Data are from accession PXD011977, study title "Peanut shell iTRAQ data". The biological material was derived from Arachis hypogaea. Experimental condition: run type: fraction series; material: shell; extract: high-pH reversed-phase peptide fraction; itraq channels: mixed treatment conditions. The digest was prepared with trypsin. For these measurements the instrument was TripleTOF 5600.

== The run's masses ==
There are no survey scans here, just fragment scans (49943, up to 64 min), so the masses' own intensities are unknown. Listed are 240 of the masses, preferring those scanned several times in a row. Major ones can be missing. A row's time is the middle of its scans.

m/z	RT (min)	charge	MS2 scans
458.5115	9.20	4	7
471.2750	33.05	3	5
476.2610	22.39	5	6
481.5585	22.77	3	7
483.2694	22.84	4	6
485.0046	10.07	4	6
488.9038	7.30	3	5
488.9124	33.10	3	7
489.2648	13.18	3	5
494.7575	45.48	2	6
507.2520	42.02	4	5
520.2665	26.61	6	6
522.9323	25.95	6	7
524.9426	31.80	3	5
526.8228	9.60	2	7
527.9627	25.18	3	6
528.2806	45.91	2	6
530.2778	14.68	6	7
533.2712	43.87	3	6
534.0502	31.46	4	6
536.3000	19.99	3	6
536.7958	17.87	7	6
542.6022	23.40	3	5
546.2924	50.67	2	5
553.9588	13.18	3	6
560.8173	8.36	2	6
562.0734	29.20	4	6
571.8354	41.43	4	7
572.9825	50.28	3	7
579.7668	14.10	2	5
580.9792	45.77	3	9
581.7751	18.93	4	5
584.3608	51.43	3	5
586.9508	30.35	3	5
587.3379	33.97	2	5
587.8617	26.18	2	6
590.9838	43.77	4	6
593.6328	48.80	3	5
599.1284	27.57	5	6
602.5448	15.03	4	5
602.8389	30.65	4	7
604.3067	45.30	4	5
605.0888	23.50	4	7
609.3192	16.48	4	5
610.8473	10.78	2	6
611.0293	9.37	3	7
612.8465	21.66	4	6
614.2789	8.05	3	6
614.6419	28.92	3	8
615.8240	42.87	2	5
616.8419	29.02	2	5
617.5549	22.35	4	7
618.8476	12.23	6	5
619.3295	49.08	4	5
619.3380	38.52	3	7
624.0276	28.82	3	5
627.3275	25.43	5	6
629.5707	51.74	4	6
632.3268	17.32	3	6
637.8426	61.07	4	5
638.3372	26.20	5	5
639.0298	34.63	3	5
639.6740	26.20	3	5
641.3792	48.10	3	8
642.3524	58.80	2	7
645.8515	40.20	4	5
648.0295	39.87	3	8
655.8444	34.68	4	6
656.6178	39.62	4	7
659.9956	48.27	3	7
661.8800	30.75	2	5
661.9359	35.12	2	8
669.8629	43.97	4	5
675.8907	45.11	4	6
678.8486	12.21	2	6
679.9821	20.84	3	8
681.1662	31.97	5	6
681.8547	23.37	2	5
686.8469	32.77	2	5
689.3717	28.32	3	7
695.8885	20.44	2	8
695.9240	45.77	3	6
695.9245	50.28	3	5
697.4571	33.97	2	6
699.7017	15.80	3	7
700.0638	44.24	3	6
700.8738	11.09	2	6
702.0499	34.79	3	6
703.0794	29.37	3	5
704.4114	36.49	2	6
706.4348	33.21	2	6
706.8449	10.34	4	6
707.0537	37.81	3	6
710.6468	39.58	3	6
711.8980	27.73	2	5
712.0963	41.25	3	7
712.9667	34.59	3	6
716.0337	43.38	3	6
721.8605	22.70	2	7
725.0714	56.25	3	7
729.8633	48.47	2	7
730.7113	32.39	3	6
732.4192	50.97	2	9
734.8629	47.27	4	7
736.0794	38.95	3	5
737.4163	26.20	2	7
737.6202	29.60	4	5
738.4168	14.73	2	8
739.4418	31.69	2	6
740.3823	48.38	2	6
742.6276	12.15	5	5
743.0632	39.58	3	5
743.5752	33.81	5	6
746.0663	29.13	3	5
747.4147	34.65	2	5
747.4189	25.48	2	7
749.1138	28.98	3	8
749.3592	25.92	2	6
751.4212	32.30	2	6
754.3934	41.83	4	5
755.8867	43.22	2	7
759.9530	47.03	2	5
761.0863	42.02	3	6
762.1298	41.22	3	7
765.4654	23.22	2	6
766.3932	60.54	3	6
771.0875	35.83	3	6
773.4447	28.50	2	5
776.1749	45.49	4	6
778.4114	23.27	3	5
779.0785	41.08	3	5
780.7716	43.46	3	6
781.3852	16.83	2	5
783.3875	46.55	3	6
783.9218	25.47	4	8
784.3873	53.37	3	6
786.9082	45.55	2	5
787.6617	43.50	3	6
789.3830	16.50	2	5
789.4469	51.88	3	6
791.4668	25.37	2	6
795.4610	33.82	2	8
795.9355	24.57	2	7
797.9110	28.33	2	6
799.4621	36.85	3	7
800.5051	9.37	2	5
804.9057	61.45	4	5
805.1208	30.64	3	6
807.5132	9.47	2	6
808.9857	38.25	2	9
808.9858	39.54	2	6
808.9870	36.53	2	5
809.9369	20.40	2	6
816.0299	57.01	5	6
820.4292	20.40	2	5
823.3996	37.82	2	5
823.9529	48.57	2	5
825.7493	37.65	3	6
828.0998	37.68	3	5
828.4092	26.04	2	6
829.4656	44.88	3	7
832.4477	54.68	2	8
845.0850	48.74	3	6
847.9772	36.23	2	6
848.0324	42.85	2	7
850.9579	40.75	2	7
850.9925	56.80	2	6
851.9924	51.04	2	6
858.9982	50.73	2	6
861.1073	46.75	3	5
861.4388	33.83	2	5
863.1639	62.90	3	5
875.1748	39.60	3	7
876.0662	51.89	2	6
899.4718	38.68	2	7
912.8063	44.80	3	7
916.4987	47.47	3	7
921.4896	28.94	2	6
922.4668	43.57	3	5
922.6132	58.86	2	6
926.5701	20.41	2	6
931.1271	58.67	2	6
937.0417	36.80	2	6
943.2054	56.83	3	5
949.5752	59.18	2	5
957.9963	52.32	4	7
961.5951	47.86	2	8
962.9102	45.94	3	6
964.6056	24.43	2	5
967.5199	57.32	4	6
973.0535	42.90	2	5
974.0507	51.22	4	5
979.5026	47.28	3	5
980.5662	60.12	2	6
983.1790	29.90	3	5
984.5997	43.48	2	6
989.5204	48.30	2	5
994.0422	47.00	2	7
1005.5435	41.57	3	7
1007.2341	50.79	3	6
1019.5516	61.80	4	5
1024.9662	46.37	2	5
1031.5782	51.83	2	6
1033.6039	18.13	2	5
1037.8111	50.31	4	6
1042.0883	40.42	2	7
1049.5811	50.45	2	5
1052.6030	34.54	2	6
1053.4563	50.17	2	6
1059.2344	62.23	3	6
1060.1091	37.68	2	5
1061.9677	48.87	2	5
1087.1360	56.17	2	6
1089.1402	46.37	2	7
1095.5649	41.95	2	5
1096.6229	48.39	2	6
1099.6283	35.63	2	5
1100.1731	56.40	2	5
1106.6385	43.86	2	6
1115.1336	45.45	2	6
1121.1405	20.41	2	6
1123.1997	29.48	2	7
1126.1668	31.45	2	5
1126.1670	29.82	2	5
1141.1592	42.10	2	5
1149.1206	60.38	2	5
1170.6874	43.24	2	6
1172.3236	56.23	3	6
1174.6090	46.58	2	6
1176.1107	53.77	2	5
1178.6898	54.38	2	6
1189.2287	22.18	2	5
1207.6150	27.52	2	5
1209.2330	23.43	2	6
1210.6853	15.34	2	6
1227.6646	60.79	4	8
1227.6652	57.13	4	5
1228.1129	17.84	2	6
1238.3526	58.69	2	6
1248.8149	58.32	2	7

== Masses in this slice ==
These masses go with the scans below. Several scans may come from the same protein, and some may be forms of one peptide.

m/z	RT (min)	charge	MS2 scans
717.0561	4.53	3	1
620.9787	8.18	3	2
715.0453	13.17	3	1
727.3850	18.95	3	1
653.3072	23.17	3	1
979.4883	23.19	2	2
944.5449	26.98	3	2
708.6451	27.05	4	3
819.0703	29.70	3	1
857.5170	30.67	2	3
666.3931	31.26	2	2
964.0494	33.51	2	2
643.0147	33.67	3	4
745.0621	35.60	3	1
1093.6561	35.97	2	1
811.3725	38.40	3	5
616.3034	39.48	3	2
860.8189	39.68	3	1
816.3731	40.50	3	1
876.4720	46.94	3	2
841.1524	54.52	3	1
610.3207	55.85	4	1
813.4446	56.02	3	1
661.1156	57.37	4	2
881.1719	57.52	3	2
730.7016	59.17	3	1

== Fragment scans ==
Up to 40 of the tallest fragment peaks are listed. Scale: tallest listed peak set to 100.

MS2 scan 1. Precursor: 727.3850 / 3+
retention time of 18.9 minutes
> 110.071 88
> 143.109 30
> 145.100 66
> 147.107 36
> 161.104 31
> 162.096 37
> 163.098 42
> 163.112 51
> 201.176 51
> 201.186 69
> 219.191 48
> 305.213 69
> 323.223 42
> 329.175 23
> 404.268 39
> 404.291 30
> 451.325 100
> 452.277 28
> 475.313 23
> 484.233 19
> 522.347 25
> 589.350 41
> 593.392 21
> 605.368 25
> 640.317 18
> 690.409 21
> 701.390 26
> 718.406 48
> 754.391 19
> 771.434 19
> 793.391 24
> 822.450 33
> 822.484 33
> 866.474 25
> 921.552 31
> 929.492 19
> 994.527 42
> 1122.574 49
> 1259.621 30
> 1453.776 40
Ion assignments:
451.325	y1
522.347	y2
593.392	y3
822.450	y5
475.313	b2
589.350	b3
718.406	b4
994.527	b6
1122.574	b7
1259.621	b8
690.409	y4-NH3
701.390	b4-NH3
110.071	H immonium
305.213	cleaved tag
Suggested sequence: [iTRAQ8plex]-VANEFEQHVDNAAK[iTRAQ8plex]
Match confidence: near certain, 99%
Source protein: Alanine--tRNA ligase (Ahy_A03g016492, A0A445E3E5)

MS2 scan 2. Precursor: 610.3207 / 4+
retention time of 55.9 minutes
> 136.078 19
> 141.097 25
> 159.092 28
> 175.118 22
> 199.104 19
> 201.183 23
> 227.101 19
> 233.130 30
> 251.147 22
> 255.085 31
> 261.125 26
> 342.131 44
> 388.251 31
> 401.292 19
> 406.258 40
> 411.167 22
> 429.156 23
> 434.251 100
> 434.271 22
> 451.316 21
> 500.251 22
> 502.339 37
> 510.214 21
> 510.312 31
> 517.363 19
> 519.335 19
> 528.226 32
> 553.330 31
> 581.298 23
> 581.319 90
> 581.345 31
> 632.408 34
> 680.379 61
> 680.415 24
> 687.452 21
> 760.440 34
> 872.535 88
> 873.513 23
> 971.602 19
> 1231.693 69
Ion assignments:
175.118	y1
401.292	y3
502.339	y4
872.535	y8
971.602	y9
1231.693	y11
434.251	b1
581.319	b2
680.379	b3
406.258	a1
553.330	a2
227.101	internal PE
429.156	internal PEDS
528.226	internal PEDSV
136.078	Y immonium
Suggested sequence: [iTRAQ8plex]-EFVPEDSVPYVGEALTILR
Match confidence: near certain, 99%
Source protein: Uroporphyrinogen decarboxylase (Ahy_A07g031740, A0A445C511)

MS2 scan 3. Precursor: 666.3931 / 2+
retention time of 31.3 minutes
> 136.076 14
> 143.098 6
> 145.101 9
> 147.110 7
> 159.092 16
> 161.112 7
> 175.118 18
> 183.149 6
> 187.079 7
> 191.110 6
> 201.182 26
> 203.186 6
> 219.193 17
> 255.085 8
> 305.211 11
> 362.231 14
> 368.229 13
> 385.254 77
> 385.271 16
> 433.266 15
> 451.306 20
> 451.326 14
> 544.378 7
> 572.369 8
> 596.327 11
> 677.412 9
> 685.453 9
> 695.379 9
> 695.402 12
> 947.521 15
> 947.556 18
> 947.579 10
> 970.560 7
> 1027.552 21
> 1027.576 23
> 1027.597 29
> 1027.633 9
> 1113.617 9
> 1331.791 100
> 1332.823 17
Ion assignments:
175.118	y1
385.254	y3
970.560	y8
362.231	b1
572.369	b3
685.453	b4
947.556	b6
368.229	y3-NH3
544.378	a3
1331.791	precursor
305.211	cleaved tag
Suggested sequence: [iTRAQ8plex]-GPIIFDPIR
Match confidence: near certain, 99%
Source protein: Uroporphyrinogen decarboxylase (Ahy_A07g031740, A0A445C511)

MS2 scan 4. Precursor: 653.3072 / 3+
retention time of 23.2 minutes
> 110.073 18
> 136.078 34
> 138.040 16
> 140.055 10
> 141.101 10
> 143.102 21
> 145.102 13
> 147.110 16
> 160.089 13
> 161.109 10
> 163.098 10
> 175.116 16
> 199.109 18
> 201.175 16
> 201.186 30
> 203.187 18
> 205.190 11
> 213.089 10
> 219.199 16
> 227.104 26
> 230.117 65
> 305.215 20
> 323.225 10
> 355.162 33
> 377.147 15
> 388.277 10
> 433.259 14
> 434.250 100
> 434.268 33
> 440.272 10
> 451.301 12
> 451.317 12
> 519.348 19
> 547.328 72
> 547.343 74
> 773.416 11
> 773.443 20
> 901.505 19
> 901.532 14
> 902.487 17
Ion assignments:
230.117	y2
377.147	y3
434.250	b1
547.343	b2
773.443	b4
901.505	b5
213.089	y2-NH3
519.348	a2
355.162	internal PEQ
136.078	Y immonium
305.215	cleaved tag
Suggested sequence: [iTRAQ8plex]-ELPEQIDTSTYM[Oxidation]PN
Match confidence: very likely, 90%
Source protein: RNA helicase (DS421_19g637290, A0A6B9V4W0)

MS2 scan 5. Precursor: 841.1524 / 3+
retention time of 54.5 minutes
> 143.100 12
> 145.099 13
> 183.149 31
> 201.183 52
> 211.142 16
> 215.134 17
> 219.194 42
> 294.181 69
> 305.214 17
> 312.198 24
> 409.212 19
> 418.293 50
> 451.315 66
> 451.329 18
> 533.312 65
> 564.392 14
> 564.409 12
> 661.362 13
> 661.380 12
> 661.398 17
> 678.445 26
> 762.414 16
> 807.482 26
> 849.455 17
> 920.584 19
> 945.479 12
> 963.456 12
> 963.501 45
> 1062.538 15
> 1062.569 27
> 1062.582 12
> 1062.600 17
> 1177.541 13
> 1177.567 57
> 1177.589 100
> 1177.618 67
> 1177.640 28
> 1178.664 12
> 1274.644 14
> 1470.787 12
Ion assignments:
451.315	y1
564.392	y2
678.445	y3
807.482	y4
418.293	b1
533.312	b2
661.380	b3
762.414	b4
849.455	b5
963.501	b6
1062.569	b7
1177.589	b8
1274.644	b9
945.479	b6-H2O
305.214	cleaved tag
Suggested sequence: [iTRAQ8plex]-LDQTSNVDPLTLLENIK[iTRAQ8plex]
Match confidence: near certain, 99%
Source protein: 4-(cytidine 5'-diphospho)-2-C-methyl-D-erythritol kinase (Ahy_A08g037851, A0A445BS37)

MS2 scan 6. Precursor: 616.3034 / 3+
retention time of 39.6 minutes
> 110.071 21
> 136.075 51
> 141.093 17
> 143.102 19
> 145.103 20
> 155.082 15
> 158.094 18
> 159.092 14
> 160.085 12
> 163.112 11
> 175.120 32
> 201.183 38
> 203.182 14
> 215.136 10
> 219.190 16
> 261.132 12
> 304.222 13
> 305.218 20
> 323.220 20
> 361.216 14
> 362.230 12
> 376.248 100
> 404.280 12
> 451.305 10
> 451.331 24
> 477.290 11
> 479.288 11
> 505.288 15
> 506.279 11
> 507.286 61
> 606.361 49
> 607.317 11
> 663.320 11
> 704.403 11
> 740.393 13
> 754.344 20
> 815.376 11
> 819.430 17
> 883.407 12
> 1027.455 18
Ion assignments:
175.120	y1
361.216	y3
754.344	y6
883.407	y7
1027.455	y9
376.248	b1
507.286	b2
606.361	b3
158.094	y1-NH3
479.288	a2
Suggested sequence: [iTRAQ8plex]-AMVLTGSEFMDSVR
Match confidence: near certain, 99%
Source protein: Uncharacterized protein (Ahy_A10g046936, A0A445B100)

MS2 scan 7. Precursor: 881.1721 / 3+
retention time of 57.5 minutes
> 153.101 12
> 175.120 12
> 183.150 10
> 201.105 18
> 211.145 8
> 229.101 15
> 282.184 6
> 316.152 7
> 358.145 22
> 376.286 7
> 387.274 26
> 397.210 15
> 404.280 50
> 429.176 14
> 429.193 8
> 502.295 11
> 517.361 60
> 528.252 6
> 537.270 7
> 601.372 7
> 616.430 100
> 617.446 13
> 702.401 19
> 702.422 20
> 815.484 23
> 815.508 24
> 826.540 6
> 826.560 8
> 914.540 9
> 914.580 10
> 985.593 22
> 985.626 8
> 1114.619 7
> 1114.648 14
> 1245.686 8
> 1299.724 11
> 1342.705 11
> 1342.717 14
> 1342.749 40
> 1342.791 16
Ion assignments:
175.120	y1
387.274	y3
502.295	y4
601.372	y5
702.422	y6
815.508	y7
914.580	y8
985.593	y9
1114.648	y10
1245.686	y11
1342.749	y12
404.280	b1
517.361	b2
616.430	b3
826.560	b5
1299.724	b10
376.286	a1
183.150	internal PI-CO
201.105	internal PM-CO
211.145	internal PI
229.101	internal PM
316.152	internal TVD
358.145	internal EPM
397.210	internal PIAD
528.252	internal PMEAV
Suggested sequence: [iTRAQ8plex]-VLVPIADGTEPMEAVITVDVLR
Match confidence: near certain, 99%
Source protein: DJ-1/PfpI domain-containing protein (Ahy_A07g037274, A0A445CI93)

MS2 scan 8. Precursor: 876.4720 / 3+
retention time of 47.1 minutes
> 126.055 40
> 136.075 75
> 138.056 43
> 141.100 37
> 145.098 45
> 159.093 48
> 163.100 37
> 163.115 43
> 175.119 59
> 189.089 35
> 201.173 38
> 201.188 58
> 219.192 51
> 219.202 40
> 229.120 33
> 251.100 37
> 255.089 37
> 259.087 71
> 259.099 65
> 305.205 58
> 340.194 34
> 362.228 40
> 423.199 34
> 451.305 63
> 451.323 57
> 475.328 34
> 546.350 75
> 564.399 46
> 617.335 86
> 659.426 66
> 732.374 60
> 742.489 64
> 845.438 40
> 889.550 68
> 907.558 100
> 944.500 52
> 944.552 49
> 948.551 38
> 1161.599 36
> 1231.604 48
Ion assignments:
175.119	y1
617.335	y5
732.374	y6
845.438	y7
944.500	y8
362.228	b1
546.350	b3
659.426	b4
907.558	b6
742.489	b5-H2O
889.550	b6-H2O
Suggested sequence: [iTRAQ8plex]-GLAITFVSSTADSEVLN[Deamidated]QVQSR
Match confidence: very likely, 85%
Source protein: RNA helicase (DS421_19g637290, A0A6B9V4W0)

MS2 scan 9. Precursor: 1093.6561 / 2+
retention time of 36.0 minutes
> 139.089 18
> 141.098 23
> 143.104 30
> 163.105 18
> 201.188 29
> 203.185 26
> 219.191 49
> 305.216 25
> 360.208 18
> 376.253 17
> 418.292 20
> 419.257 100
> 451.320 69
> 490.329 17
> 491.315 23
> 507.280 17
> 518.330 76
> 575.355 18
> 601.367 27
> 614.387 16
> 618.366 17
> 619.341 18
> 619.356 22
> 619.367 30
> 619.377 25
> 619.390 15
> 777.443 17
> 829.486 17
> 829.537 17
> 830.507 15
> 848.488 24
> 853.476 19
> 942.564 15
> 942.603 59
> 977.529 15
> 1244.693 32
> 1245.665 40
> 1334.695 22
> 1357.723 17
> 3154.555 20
Ion assignments:
451.320	y1
614.387	y2
777.443	y3
848.488	y4
977.529	y5
1244.693	y8
419.257	b1
518.330	b2
619.367	b3
942.603	b6
601.367	b3-H2O
490.329	a2
305.216	cleaved tag
Suggested sequence: [iTRAQ8plex]-NVTPILPAVEAYYK[iTRAQ8plex]
Match confidence: near certain, 99%
Source protein: Uncharacterized protein (Ahy_A10g047235, A0A445B242)

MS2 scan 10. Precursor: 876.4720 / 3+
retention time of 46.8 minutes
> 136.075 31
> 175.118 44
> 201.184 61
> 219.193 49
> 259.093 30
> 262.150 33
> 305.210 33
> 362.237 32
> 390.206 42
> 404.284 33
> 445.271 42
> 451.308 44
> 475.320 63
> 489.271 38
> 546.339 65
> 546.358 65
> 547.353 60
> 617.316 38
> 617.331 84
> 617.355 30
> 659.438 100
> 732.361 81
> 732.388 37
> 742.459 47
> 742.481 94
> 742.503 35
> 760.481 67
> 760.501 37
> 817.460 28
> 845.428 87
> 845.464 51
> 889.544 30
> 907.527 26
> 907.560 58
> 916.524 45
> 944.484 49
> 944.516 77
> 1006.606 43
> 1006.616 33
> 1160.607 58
The same precursor as scan 8 and at about the same time. Recurring here: that scan's b1, b3, b4, b6, y1, y5, y6 and y8.
Ion assignments:
175.118	y1
262.150	y2
390.206	y3
489.271	y4
617.331	y5
732.361	y6
845.464	y7
944.516	y8
1160.607	y10
362.237	b1
475.320	b2
546.358	b3
659.438	b4
760.481	b5
907.560	b6
1006.616	b7
742.481	b5-H2O
889.544	b6-H2O
305.210	cleaved tag
Suggested sequence: [iTRAQ8plex]-GLAITFVSSTADSEVLN[Deamidated]QVQSR
Match confidence: very likely, 95%
Source protein: RNA helicase (DS421_19g637290, A0A6B9V4W0)

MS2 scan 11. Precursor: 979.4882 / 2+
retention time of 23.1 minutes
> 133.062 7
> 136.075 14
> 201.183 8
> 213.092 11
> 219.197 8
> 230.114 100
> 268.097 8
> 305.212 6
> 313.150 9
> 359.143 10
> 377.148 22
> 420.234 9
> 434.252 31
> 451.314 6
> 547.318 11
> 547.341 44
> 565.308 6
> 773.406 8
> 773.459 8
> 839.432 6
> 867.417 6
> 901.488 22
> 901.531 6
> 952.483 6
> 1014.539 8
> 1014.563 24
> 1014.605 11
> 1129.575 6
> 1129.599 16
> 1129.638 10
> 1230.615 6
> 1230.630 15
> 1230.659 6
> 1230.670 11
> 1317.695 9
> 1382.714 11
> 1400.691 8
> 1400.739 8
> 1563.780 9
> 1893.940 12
Same neutral mass as scan 4, in a different charge state and at about the same time. Recurring here: that scan's b1, b2, b5, y2 and y3.
Ion assignments:
133.062	y1
230.114	y2
377.148	y3
434.252	b1
547.341	b2
901.488	b5
1014.563	b6
1129.599	b7
1230.659	b8
1317.695	b9
313.150	y3-CH4SO
1400.739	b10-H2O
1563.780	b11-H2O
136.075	Y immonium
305.212	cleaved tag
Suggested sequence: [iTRAQ8plex]-ELPEQIDTSTYM[Oxidation]PN
Match confidence: near certain, 99%
Source protein: RNA helicase (DS421_19g637290, A0A6B9V4W0)

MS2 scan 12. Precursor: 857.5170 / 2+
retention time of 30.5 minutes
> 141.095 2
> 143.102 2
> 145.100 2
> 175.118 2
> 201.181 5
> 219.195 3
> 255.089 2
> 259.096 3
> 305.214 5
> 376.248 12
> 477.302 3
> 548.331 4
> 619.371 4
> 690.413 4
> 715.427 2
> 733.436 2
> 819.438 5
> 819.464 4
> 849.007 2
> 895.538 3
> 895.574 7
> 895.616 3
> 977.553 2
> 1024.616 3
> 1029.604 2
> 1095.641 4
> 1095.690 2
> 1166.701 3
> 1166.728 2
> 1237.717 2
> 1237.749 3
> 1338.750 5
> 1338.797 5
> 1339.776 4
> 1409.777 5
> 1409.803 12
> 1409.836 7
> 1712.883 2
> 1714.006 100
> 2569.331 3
Ion assignments:
175.118	y1
895.574	y8
1024.616	y9
1095.641	y10
1166.701	y11
1237.717	y12
1338.797	y13
376.248	b1
477.302	b2
548.331	b3
619.371	b4
690.413	b5
819.464	b6
1029.604	b8
1237.749	b10-H2O
849.007	precursor-NH3++
305.214	cleaved tag
Suggested sequence: [iTRAQ8plex]-ATAAAEPLLLNAVR
Match confidence: near certain, 99%
Source protein: Uroporphyrinogen decarboxylase (Ahy_A07g031740, A0A445C511)

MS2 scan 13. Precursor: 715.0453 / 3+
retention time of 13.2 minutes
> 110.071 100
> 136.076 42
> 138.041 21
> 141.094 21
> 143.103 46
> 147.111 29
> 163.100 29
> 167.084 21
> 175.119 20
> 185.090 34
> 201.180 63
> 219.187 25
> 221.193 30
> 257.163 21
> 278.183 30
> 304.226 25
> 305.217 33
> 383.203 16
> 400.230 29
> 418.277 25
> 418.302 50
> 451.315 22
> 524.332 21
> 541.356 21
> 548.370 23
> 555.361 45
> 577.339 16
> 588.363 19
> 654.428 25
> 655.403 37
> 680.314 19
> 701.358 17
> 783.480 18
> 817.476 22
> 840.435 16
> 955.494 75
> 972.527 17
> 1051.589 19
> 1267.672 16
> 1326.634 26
Ion assignments:
175.119	y1
541.356	y5
955.494	y9
1326.634	y12
418.302	b1
555.361	b2
278.183	b2++
654.428	b3
817.476	b4
1051.589	b6
257.163	y2-NH3
110.071	H immonium
136.076	Y immonium
Suggested sequence: [iTRAQ8plex]-IHVYYAHGQDNPGLVR
Match confidence: near certain, 99%
Source protein: CG-1 domain-containing protein (Ahy_Scaffold6g108148, A0A444WPP0)

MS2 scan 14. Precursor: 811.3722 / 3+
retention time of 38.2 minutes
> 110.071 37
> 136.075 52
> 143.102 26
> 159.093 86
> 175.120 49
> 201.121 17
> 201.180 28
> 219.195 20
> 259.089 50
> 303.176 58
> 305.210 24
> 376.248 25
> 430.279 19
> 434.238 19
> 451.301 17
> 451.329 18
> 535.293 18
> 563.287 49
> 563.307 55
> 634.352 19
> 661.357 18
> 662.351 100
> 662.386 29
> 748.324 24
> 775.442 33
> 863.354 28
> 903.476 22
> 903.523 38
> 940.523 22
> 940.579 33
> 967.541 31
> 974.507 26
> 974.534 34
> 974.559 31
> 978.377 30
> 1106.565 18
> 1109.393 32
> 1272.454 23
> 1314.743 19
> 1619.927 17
Ion assignments:
175.120	y1
303.176	y2
748.324	y6
863.354	y7
978.377	y8
563.307	b2
775.442	b4
903.523	b5
974.534	b6
535.293	a2
136.075	Y immonium
159.093	W immonium
Suggested sequence: [iTRAQ8plex]-EEVIQAWYMDDSNEDQR
Match confidence: near certain, 99%
Source protein: Acireductone dioxygenase (Ahy_B09g100162, A0A444XVW9)

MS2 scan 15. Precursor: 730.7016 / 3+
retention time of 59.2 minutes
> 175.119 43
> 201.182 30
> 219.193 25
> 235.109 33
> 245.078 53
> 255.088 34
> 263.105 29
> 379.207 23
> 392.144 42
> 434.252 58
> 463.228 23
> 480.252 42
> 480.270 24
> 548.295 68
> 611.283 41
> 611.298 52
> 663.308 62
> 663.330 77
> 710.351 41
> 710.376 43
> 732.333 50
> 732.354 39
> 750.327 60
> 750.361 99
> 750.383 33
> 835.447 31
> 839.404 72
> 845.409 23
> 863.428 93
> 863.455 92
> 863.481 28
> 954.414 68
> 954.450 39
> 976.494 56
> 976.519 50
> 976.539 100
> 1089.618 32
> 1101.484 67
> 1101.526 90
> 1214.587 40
Ion assignments:
175.119	y1
379.207	y3
480.252	y4
611.298	y5
710.376	y6
839.404	y7
954.450	y8
1101.484	y9
1214.587	y10
434.252	b1
548.295	b2
663.330	b3
750.361	b4
863.428	b5
976.519	b6
1089.618	b7
463.228	y4-NH3
732.354	b4-H2O
835.447	a5
245.078	internal DE
392.144	internal FDE
Suggested sequence: [iTRAQ8plex]-ENDSLLIFDEVMTGFR
Match confidence: near certain, 99%
Source protein: glutamate-1-semialdehyde 2,1-aminomutase (Ahy_B06g079795, A0A444YG97)

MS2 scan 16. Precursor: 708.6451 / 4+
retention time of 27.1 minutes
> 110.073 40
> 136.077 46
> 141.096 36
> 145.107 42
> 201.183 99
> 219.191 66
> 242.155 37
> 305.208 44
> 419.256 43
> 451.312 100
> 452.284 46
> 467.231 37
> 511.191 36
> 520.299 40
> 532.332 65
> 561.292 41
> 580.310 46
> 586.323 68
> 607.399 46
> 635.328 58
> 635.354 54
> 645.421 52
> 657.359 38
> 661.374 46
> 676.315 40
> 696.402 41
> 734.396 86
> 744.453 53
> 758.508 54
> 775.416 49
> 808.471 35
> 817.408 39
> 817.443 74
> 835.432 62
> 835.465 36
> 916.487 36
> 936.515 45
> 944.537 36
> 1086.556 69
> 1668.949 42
Ion assignments:
451.312	y1
607.399	y3
744.453	y4
1668.949	y13
520.299	b3
635.328	b4
734.396	b5
835.432	b6
817.443	b6-H2O
916.487	b7-H2O
110.073	H immonium
305.208	cleaved tag
Suggested sequence: [iTRAQ8plex]-SGADVTVASAGNQLTVQALHGVK[iTRAQ8plex]
Match confidence: very likely, 90%
Source protein: DJ-1/PfpI domain-containing protein (Ahy_A07g037274, A0A445CI93)

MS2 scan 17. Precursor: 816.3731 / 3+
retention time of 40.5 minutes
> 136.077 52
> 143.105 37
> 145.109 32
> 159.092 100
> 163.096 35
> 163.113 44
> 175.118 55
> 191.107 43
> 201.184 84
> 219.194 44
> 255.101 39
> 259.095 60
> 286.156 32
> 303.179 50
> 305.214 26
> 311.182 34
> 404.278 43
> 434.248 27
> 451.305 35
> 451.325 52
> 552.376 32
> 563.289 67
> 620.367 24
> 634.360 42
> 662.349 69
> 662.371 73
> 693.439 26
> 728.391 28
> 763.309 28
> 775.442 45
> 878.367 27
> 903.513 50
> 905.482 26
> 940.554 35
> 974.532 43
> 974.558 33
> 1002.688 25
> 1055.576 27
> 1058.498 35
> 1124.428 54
Ion assignments:
175.118	y1
303.179	y2
763.309	y6
1124.428	y9
434.248	b1
563.289	b2
662.371	b3
775.442	b4
903.513	b5
974.558	b6
286.156	y2-NH3
634.360	a3
136.077	Y immonium
159.092	W immonium
305.214	cleaved tag
Suggested sequence: [iTRAQ8plex]-EEVLQAWYMDDSEEDQR
Match confidence: near certain, 99%
Source protein: a variant or close relative of Acireductone dioxygenase (Ahy_B09g100162, A0A444XVW9)

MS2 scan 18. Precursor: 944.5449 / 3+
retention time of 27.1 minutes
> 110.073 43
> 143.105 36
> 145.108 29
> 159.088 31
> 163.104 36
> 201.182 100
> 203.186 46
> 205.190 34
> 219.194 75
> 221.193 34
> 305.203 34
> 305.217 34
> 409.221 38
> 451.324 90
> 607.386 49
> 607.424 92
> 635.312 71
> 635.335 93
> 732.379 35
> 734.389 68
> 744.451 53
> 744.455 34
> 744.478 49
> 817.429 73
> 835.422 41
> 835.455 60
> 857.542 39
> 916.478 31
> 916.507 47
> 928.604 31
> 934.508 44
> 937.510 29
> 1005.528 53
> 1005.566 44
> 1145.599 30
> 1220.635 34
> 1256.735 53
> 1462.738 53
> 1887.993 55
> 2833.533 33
Ion assignments:
451.324	y1
607.424	y3
744.478	y4
857.542	y5
928.604	y6
635.335	b4
734.389	b5
835.455	b6
934.508	b7
1005.566	b8
1220.635	b11
1462.738	b13
817.429	b6-H2O
916.507	b7-H2O
1145.599	b10-H2O
110.073	H immonium
305.217	cleaved tag
Suggested sequence: [iTRAQ8plex]-SGADVTVASAGNQLTVQALHGVK[iTRAQ8plex]
Match confidence: near certain, 99%
Source protein: DJ-1/PfpI domain-containing protein (Ahy_A07g037274, A0A445CI93)

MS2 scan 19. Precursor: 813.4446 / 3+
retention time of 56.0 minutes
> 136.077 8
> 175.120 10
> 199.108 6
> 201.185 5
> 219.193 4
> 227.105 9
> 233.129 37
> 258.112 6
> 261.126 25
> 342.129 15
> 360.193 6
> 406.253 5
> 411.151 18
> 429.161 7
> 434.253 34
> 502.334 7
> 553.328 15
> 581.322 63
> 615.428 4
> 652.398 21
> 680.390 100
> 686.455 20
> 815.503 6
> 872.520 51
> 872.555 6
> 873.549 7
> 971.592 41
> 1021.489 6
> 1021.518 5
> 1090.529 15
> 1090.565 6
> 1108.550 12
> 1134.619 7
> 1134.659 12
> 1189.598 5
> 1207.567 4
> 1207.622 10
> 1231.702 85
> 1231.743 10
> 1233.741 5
Same neutral mass as scan 2, at another charge and at about the same time. Recurring here: scan 2's b1, b2, b3, y1, y4, y8, y9 and y11.
Ion assignments:
175.120	y1
502.334	y4
615.428	y5
686.455	y6
815.503	y7
872.520	y8
971.592	y9
1134.659	y10
1231.702	y11
434.253	b1
581.322	b2
680.390	b3
1021.518	b6
1108.550	b7
1207.622	b8
1090.529	b7-H2O
1189.598	b8-H2O
406.253	a1
553.328	a2
652.398	a3
199.108	internal PE-CO
227.105	internal PE
233.129	internal PY-CO
261.126	internal PY
342.129	internal PED
360.193	internal VPY
429.161	internal PEDS
136.077	Y immonium
Suggested sequence: [iTRAQ8plex]-EFVPEDSVPYVGEALTILR
Match confidence: near certain, 99%
Source protein: Uroporphyrinogen decarboxylase (Ahy_A07g031740, A0A445C511)

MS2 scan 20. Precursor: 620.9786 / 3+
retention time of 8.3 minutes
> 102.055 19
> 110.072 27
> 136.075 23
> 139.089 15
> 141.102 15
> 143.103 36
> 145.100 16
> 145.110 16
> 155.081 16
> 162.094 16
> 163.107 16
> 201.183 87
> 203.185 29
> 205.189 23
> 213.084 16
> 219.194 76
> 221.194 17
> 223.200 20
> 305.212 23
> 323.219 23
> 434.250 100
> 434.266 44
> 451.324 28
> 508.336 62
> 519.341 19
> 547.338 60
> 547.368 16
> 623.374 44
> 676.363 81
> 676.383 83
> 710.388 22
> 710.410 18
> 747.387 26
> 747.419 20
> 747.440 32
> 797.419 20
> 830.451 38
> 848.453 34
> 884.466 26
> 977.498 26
Ion assignments:
451.324	y1
508.336	y2
623.374	y3
710.388	y4
797.419	y5
884.466	y6
434.250	b1
547.338	b2
676.383	b3
747.419	b4
848.453	b5
977.498	b6
830.451	b5-H2O
519.341	a2
102.055	E immonium
305.212	cleaved tag
Suggested sequence: [iTRAQ8plex]-ELEATESSSDGK[iTRAQ8plex]
Match confidence: near certain, 99%
Source protein: Core domain-containing protein (Ahy_A06g028205, A0A445CQN0)

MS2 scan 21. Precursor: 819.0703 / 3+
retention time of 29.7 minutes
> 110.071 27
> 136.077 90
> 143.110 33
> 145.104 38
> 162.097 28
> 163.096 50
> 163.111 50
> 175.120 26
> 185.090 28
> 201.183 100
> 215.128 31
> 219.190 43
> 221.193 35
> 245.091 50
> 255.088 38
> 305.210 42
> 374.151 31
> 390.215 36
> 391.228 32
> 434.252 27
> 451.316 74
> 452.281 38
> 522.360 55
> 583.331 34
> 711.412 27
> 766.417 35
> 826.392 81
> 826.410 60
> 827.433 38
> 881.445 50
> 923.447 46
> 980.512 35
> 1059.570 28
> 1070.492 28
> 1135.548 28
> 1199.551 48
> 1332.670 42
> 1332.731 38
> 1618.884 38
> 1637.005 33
Ion assignments:
451.316	y1
522.360	y2
766.417	y4
881.445	y5
980.512	y6
452.281	b1
583.331	b2
826.410	b4
923.447	b5
1070.492	b6
1199.551	b7
136.077	Y immonium
305.210	cleaved tag
Suggested sequence: [iTRAQ8plex]-FMQDPM[Oxidation]EIYVDDEAK[iTRAQ8plex]
Match confidence: near certain, 98%
Source protein: RNA helicase (DS421_19g637290, A0A6B9V4W0)

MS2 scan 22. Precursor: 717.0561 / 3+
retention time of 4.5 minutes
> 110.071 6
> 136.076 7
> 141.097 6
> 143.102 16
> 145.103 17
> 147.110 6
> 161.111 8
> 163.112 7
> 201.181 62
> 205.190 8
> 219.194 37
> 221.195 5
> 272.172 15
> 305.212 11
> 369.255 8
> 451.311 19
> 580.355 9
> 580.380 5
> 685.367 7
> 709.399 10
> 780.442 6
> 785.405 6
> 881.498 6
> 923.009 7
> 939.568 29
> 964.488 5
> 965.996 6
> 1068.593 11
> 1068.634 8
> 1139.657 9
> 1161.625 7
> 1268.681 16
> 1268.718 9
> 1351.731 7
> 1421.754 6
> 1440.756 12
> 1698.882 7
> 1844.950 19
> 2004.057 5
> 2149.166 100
Ion assignments:
451.311	y1
580.355	y2
709.399	y3
881.498	y5
1068.634	b4
1139.657	b5
1268.718	b6
1698.882	b10
305.212	cleaved tag
Suggested sequence: [iTRAQ8plex]-MEAK[iTRAQ8plex]AEATEEK[iTRAQ8plex]
Match confidence: very likely, 85%
Source protein: Uncharacterized protein (Ahy_B04g071421, A0A444ZKP0)

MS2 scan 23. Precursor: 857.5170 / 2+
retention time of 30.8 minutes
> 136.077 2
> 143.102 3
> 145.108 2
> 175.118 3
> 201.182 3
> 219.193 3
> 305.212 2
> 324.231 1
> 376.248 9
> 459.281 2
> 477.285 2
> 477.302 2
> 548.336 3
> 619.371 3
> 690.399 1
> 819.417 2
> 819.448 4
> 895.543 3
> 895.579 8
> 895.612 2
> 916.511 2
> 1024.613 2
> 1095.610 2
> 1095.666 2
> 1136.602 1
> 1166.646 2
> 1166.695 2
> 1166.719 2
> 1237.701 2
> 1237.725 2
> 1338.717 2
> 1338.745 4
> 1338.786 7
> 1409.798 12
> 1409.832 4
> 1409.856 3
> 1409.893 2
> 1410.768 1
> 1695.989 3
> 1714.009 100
Same precursor as scan 12 and at about the same time. Recurring here: scan 12's b5, b6, y1, y8, y9, y11, y12 and y13.
Ion assignments:
175.118	y1
895.579	y8
1024.613	y9
1095.666	y10
1166.695	y11
1237.725	y12
1338.786	y13
376.248	b1
477.302	b2
548.336	b3
619.371	b4
690.399	b5
819.448	b6
916.511	b7
459.281	b2-H2O
1714.009	precursor
324.231	internal PLL
305.212	cleaved tag
Suggested sequence: [iTRAQ8plex]-ATAAAEPLLLNAVR
Match confidence: near certain, 99%
Source protein: Uroporphyrinogen decarboxylase (Ahy_A07g031740, A0A445C511)

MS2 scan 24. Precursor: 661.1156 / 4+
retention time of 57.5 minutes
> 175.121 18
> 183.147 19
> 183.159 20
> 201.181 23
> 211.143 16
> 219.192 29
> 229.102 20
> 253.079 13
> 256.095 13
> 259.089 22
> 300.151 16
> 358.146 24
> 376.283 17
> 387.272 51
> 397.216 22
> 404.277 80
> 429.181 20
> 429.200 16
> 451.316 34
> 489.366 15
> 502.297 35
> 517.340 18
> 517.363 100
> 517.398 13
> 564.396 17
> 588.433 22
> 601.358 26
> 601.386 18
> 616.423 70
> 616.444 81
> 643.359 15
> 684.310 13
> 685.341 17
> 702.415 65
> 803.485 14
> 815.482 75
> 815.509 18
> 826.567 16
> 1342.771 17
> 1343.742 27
The same neutral mass as scan 7, at another charge and at about the same time. The peaks in common include scan 7's b3, b5, y1, y3, y4, y5, y6 and y7.
Ion assignments:
175.121	y1
387.272	y3
502.297	y4
601.358	y5
702.415	y6
815.509	y7
404.277	b1
517.363	b2
616.423	b3
826.567	b5
376.283	a1
489.366	a2
588.433	a3
183.147	internal PI-CO
211.143	internal PI
229.102	internal PM
429.181	internal PMEA
Suggested sequence: [iTRAQ8plex]-VLVPIADGTEPMEAVITVDVLR
Match confidence: very likely, 90%
Source protein: DJ-1/PfpI domain-containing protein (Ahy_A07g037274, A0A445CI93)

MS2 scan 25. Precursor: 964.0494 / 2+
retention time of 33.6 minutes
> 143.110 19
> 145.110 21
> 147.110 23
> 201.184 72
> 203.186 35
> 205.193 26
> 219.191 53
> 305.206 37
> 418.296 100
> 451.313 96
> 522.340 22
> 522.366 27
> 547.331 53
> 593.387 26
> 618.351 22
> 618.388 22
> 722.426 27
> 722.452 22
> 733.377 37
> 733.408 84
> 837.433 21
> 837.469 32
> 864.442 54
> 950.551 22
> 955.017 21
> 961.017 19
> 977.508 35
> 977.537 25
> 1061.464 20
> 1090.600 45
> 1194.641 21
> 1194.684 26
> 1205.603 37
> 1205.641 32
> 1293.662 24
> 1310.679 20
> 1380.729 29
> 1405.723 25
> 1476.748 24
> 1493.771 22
Ion assignments:
451.313	y1
593.387	y3
722.426	y4
837.469	y5
950.551	y6
1194.684	y8
1380.729	y10
418.296	b1
547.331	b2
618.388	b3
733.408	b4
864.442	b5
977.537	b6
1090.600	b7
1205.641	b8
1405.723	b10
1476.748	b11
955.017	precursor-H2O++
Suggested sequence: [iTRAQ8plex]-LEADMLLDEAAK[iTRAQ8plex]
Match confidence: near certain, 99%
Source protein: DJ-1/PfpI domain-containing protein (Ahy_A07g037274, A0A445CI93)

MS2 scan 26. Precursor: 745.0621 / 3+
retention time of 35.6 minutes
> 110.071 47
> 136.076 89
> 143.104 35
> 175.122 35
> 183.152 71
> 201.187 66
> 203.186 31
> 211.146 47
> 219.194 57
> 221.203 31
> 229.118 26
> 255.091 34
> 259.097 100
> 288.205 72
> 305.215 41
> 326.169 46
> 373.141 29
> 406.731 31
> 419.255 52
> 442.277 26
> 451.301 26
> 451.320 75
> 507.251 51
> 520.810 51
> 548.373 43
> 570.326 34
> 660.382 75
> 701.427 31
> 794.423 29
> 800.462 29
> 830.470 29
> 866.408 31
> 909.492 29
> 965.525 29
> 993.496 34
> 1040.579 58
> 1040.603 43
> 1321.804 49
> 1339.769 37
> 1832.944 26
Ion assignments:
507.251	y4
442.277	b1
830.470	b5
1040.603	b7
520.810	b7++
1339.769	b10
406.731	b5-H2O++
909.492	b6-H2O
1321.804	b10-H2O
110.071	H immonium
136.076	Y immonium
305.215	cleaved tag
Suggested sequence: [iTRAQ8plex]-HTVTSPLVVTMQQPLDY
Match confidence: very likely, 90%
Source protein: Subtilisin-like protease SBT1.5 (Ahy_B02g057863, A0A445ADC0)

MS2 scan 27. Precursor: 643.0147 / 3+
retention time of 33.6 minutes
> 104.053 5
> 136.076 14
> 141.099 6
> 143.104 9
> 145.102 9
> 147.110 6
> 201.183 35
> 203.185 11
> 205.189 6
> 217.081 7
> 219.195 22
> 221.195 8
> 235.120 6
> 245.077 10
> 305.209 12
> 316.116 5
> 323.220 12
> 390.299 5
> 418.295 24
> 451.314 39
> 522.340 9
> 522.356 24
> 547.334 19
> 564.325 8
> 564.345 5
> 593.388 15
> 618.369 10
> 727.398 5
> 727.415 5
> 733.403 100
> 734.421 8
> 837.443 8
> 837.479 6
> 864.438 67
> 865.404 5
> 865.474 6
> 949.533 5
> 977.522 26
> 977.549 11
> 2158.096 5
The same neutral mass as scan 25, at another charge and at about the same time. The peaks in common include scan 25's b1, b2, b4, b5, b6, y1 and y3.
Ion assignments:
451.314	y1
522.356	y2
593.388	y3
837.443	y5
418.295	b1
547.334	b2
618.369	b3
733.403	b4
864.438	b5
977.522	b6
390.299	a1
217.081	internal DE-CO
245.077	internal DE
104.053	M immonium
305.209	cleaved tag
Suggested sequence: [iTRAQ8plex]-LEADMLLDEAAK[iTRAQ8plex]
Match confidence: near certain, 99%
Source protein: DJ-1/PfpI domain-containing protein (Ahy_A07g037274, A0A445CI93)

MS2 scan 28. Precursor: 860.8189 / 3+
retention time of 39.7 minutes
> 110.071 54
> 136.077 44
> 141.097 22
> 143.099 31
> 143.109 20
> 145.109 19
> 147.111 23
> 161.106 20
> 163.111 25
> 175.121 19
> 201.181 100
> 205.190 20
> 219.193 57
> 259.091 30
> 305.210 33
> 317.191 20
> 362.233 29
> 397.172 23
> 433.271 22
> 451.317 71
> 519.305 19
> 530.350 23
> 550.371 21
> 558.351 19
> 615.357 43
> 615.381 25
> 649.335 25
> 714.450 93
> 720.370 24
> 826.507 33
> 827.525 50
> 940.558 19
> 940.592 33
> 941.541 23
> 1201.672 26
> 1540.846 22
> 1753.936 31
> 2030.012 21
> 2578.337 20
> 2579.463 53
Ion assignments:
451.317	y1
826.507	y4
941.541	y5
1753.936	y12
362.233	b1
558.351	b3
615.381	b4
714.450	b5
827.525	b6
1540.846	b12
530.350	a3
110.071	H immonium
Suggested sequence: [iTRAQ8plex]-GPVGVILFNHSDVDFEVK[iTRAQ8plex]
Match confidence: near certain, 99%
Source protein: Deoxyuridine 5'-triphosphate nucleotidohydrolase (Ahy_A07g032370, A0A445C6R4)

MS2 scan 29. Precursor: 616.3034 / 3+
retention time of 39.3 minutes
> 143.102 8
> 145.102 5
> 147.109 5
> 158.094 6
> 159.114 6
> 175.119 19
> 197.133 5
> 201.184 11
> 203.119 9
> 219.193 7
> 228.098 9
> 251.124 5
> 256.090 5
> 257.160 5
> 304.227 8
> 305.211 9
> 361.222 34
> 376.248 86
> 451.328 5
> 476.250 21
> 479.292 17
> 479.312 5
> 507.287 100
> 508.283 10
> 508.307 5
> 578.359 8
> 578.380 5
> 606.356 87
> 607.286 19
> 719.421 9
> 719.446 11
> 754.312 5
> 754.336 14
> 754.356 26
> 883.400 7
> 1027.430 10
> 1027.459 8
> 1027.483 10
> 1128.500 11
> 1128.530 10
Same precursor as scan 6 and at about the same time. Shared peaks include scan 6's b1, b2, b3, y1, y3, y6, y7 and y9.
Ion assignments:
175.119	y1
361.222	y3
476.250	y4
607.286	y5
754.356	y6
883.400	y7
1027.459	y9
1128.500	y10
376.248	b1
507.287	b2
606.356	b3
719.446	b4
158.094	y1-NH3
257.160	y2-NH3
479.292	a2
578.359	a3
305.211	cleaved tag
Suggested sequence: [iTRAQ8plex]-AMVLTGSEFMDSVR
Match confidence: near certain, 99%
Source protein: Uncharacterized protein (Ahy_A10g046936, A0A445B100)

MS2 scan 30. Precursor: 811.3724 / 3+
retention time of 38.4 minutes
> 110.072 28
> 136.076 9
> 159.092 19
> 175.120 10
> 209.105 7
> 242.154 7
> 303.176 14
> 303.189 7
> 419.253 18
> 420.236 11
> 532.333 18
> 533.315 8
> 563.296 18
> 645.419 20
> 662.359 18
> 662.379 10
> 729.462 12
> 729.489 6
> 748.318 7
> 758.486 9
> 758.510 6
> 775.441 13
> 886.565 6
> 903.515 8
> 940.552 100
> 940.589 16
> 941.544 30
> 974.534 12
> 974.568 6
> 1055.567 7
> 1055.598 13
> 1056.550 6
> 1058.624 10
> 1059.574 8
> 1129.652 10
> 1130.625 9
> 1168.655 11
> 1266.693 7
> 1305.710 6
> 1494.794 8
The same precursor as scan 14 and at about the same time. The peaks in common include that scan's b2, b4, b5, b6, y1, y2 and y6.
Ion assignments:
175.120	y1
303.176	y2
748.318	y6
563.296	b2
662.359	b3
775.441	b4
903.515	b5
974.534	b6
136.076	Y immonium
159.092	W immonium
Suggested sequence: [iTRAQ8plex]-EEVIQAWYMDDSNEDQR
Match confidence: near certain, 99%
Source protein: Acireductone dioxygenase (Ahy_B09g100162, A0A444XVW9)

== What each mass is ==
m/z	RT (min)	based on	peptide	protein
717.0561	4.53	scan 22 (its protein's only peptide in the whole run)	[iTRAQ8plex]-MEAK[iTRAQ8plex]AEATEEK[iTRAQ8plex]	Uncharacterized protein (A0A444ZKP0) (rests on one peptide)
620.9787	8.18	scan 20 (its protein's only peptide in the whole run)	[iTRAQ8plex]-ELEATESSSDGK[iTRAQ8plex]	Core domain-containing protein (A0A445CQN0) (rests on one peptide)
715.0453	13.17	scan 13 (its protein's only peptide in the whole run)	[iTRAQ8plex]-IHVYYAHGQDNPGLVR	CG-1 domain-containing protein (A0A444WPP0) (rests on one peptide)
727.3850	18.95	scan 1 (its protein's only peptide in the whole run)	[iTRAQ8plex]-VANEFEQHVDNAAK[iTRAQ8plex]	Alanine--tRNA ligase (A0A445E3E5) (rests on one peptide)
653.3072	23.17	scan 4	[iTRAQ8plex]-ELPEQIDTSTYM[Oxidation]PN	RNA helicase (A0A6B9V4W0)
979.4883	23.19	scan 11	[iTRAQ8plex]-ELPEQIDTSTYM[Oxidation]PN	RNA helicase (A0A6B9V4W0)
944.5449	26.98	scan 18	[iTRAQ8plex]-SGADVTVASAGNQLTVQALHGVK[iTRAQ8plex]	DJ-1/PfpI domain-containing protein (A0A445CI93)
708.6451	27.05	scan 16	[iTRAQ8plex]-SGADVTVASAGNQLTVQALHGVK[iTRAQ8plex]	DJ-1/PfpI domain-containing protein (A0A445CI93)
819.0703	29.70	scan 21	[iTRAQ8plex]-FMQDPM[Oxidation]EIYVDDEAK[iTRAQ8plex]	RNA helicase (A0A6B9V4W0)
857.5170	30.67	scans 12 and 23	[iTRAQ8plex]-ATAAAEPLLLNAVR	Uroporphyrinogen decarboxylase (A0A445C511)
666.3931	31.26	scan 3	[iTRAQ8plex]-GPIIFDPIR	Uroporphyrinogen decarboxylase (A0A445C511)
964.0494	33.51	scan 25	[iTRAQ8plex]-LEADMLLDEAAK[iTRAQ8plex]	DJ-1/PfpI domain-containing protein (A0A445CI93)
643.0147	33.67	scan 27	[iTRAQ8plex]-LEADMLLDEAAK[iTRAQ8plex]	DJ-1/PfpI domain-containing protein (A0A445CI93)
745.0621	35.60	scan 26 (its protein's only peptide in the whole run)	[iTRAQ8plex]-HTVTSPLVVTMQQPLDY	Subtilisin-like protease SBT1.5 (A0A445ADC0) (rests on one peptide)
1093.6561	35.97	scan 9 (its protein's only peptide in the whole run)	[iTRAQ8plex]-NVTPILPAVEAYYK[iTRAQ8plex]	Uncharacterized protein (A0A445B242) (rests on one peptide)
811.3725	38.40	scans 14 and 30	[iTRAQ8plex]-EEVIQAWYMDDSNEDQR	Acireductone dioxygenase (A0A444XVW9)
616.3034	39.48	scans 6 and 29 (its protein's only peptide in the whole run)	[iTRAQ8plex]-AMVLTGSEFMDSVR	Uncharacterized protein (A0A445B100) (rests on one peptide)
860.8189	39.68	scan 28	[iTRAQ8plex]-GPVGVILFNHSDVDFEVK[iTRAQ8plex]	Deoxyuridine 5'-triphosphate nucleotidohydrolase (A0A445C6R4)
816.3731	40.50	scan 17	[iTRAQ8plex]-EEVLQAWYMDDSEEDQR	a variant or close relative of Acireductone dioxygenase (A0A444XVW9)
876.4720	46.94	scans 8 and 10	[iTRAQ8plex]-GLAITFVSSTADSEVLN[Deamidated]QVQSR	RNA helicase (A0A6B9V4W0)
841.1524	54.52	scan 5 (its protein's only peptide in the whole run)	[iTRAQ8plex]-LDQTSNVDPLTLLENIK[iTRAQ8plex]	4-(cytidine 5'-diphospho)-2-C-methyl-D-erythritol kinase (A0A445BS37) (rests on one peptide)
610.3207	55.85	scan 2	[iTRAQ8plex]-EFVPEDSVPYVGEALTILR	Uroporphyrinogen decarboxylase (A0A445C511)
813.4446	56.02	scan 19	[iTRAQ8plex]-EFVPEDSVPYVGEALTILR	Uroporphyrinogen decarboxylase (A0A445C511)
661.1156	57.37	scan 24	[iTRAQ8plex]-VLVPIADGTEPMEAVITVDVLR	DJ-1/PfpI domain-containing protein (A0A445CI93)
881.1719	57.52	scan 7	[iTRAQ8plex]-VLVPIADGTEPMEAVITVDVLR	DJ-1/PfpI domain-containing protein (A0A445CI93)
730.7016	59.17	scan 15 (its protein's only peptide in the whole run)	[iTRAQ8plex]-ENDSLLIFDEVMTGFR	glutamate-1-semialdehyde 2,1-aminomutase (A0A444YG97) (rests on one peptide)

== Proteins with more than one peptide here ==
- Scans 2, 3, 12, 19 and 23: 3 peptides of Uroporphyrinogen decarboxylase (Ahy_A07g031740, A0A445C511). These scans cover residues 52-65, 165-173 and 183-201 of its 416 residues.
- Scans 4, 8, 10, 11 and 21: 3 peptides of RNA helicase (DS421_19g637290, A0A6B9V4W0). These scans cover residues 311-325, 454-475 and 482-495 of its 495 residues.
- Scans 7, 16, 18, 24, 25 and 27: 3 peptides of DJ-1/PfpI domain-containing protein (Ahy_A07g037274, A0A445CI93). These scans cover residues 46-67, 69-91 and 297-308 of its 431 residues.
- Scans 14, 17 and 30: 2 peptides of Acireductone dioxygenase (Ahy_B09g100162, A0A444XVW9) or of its close relatives.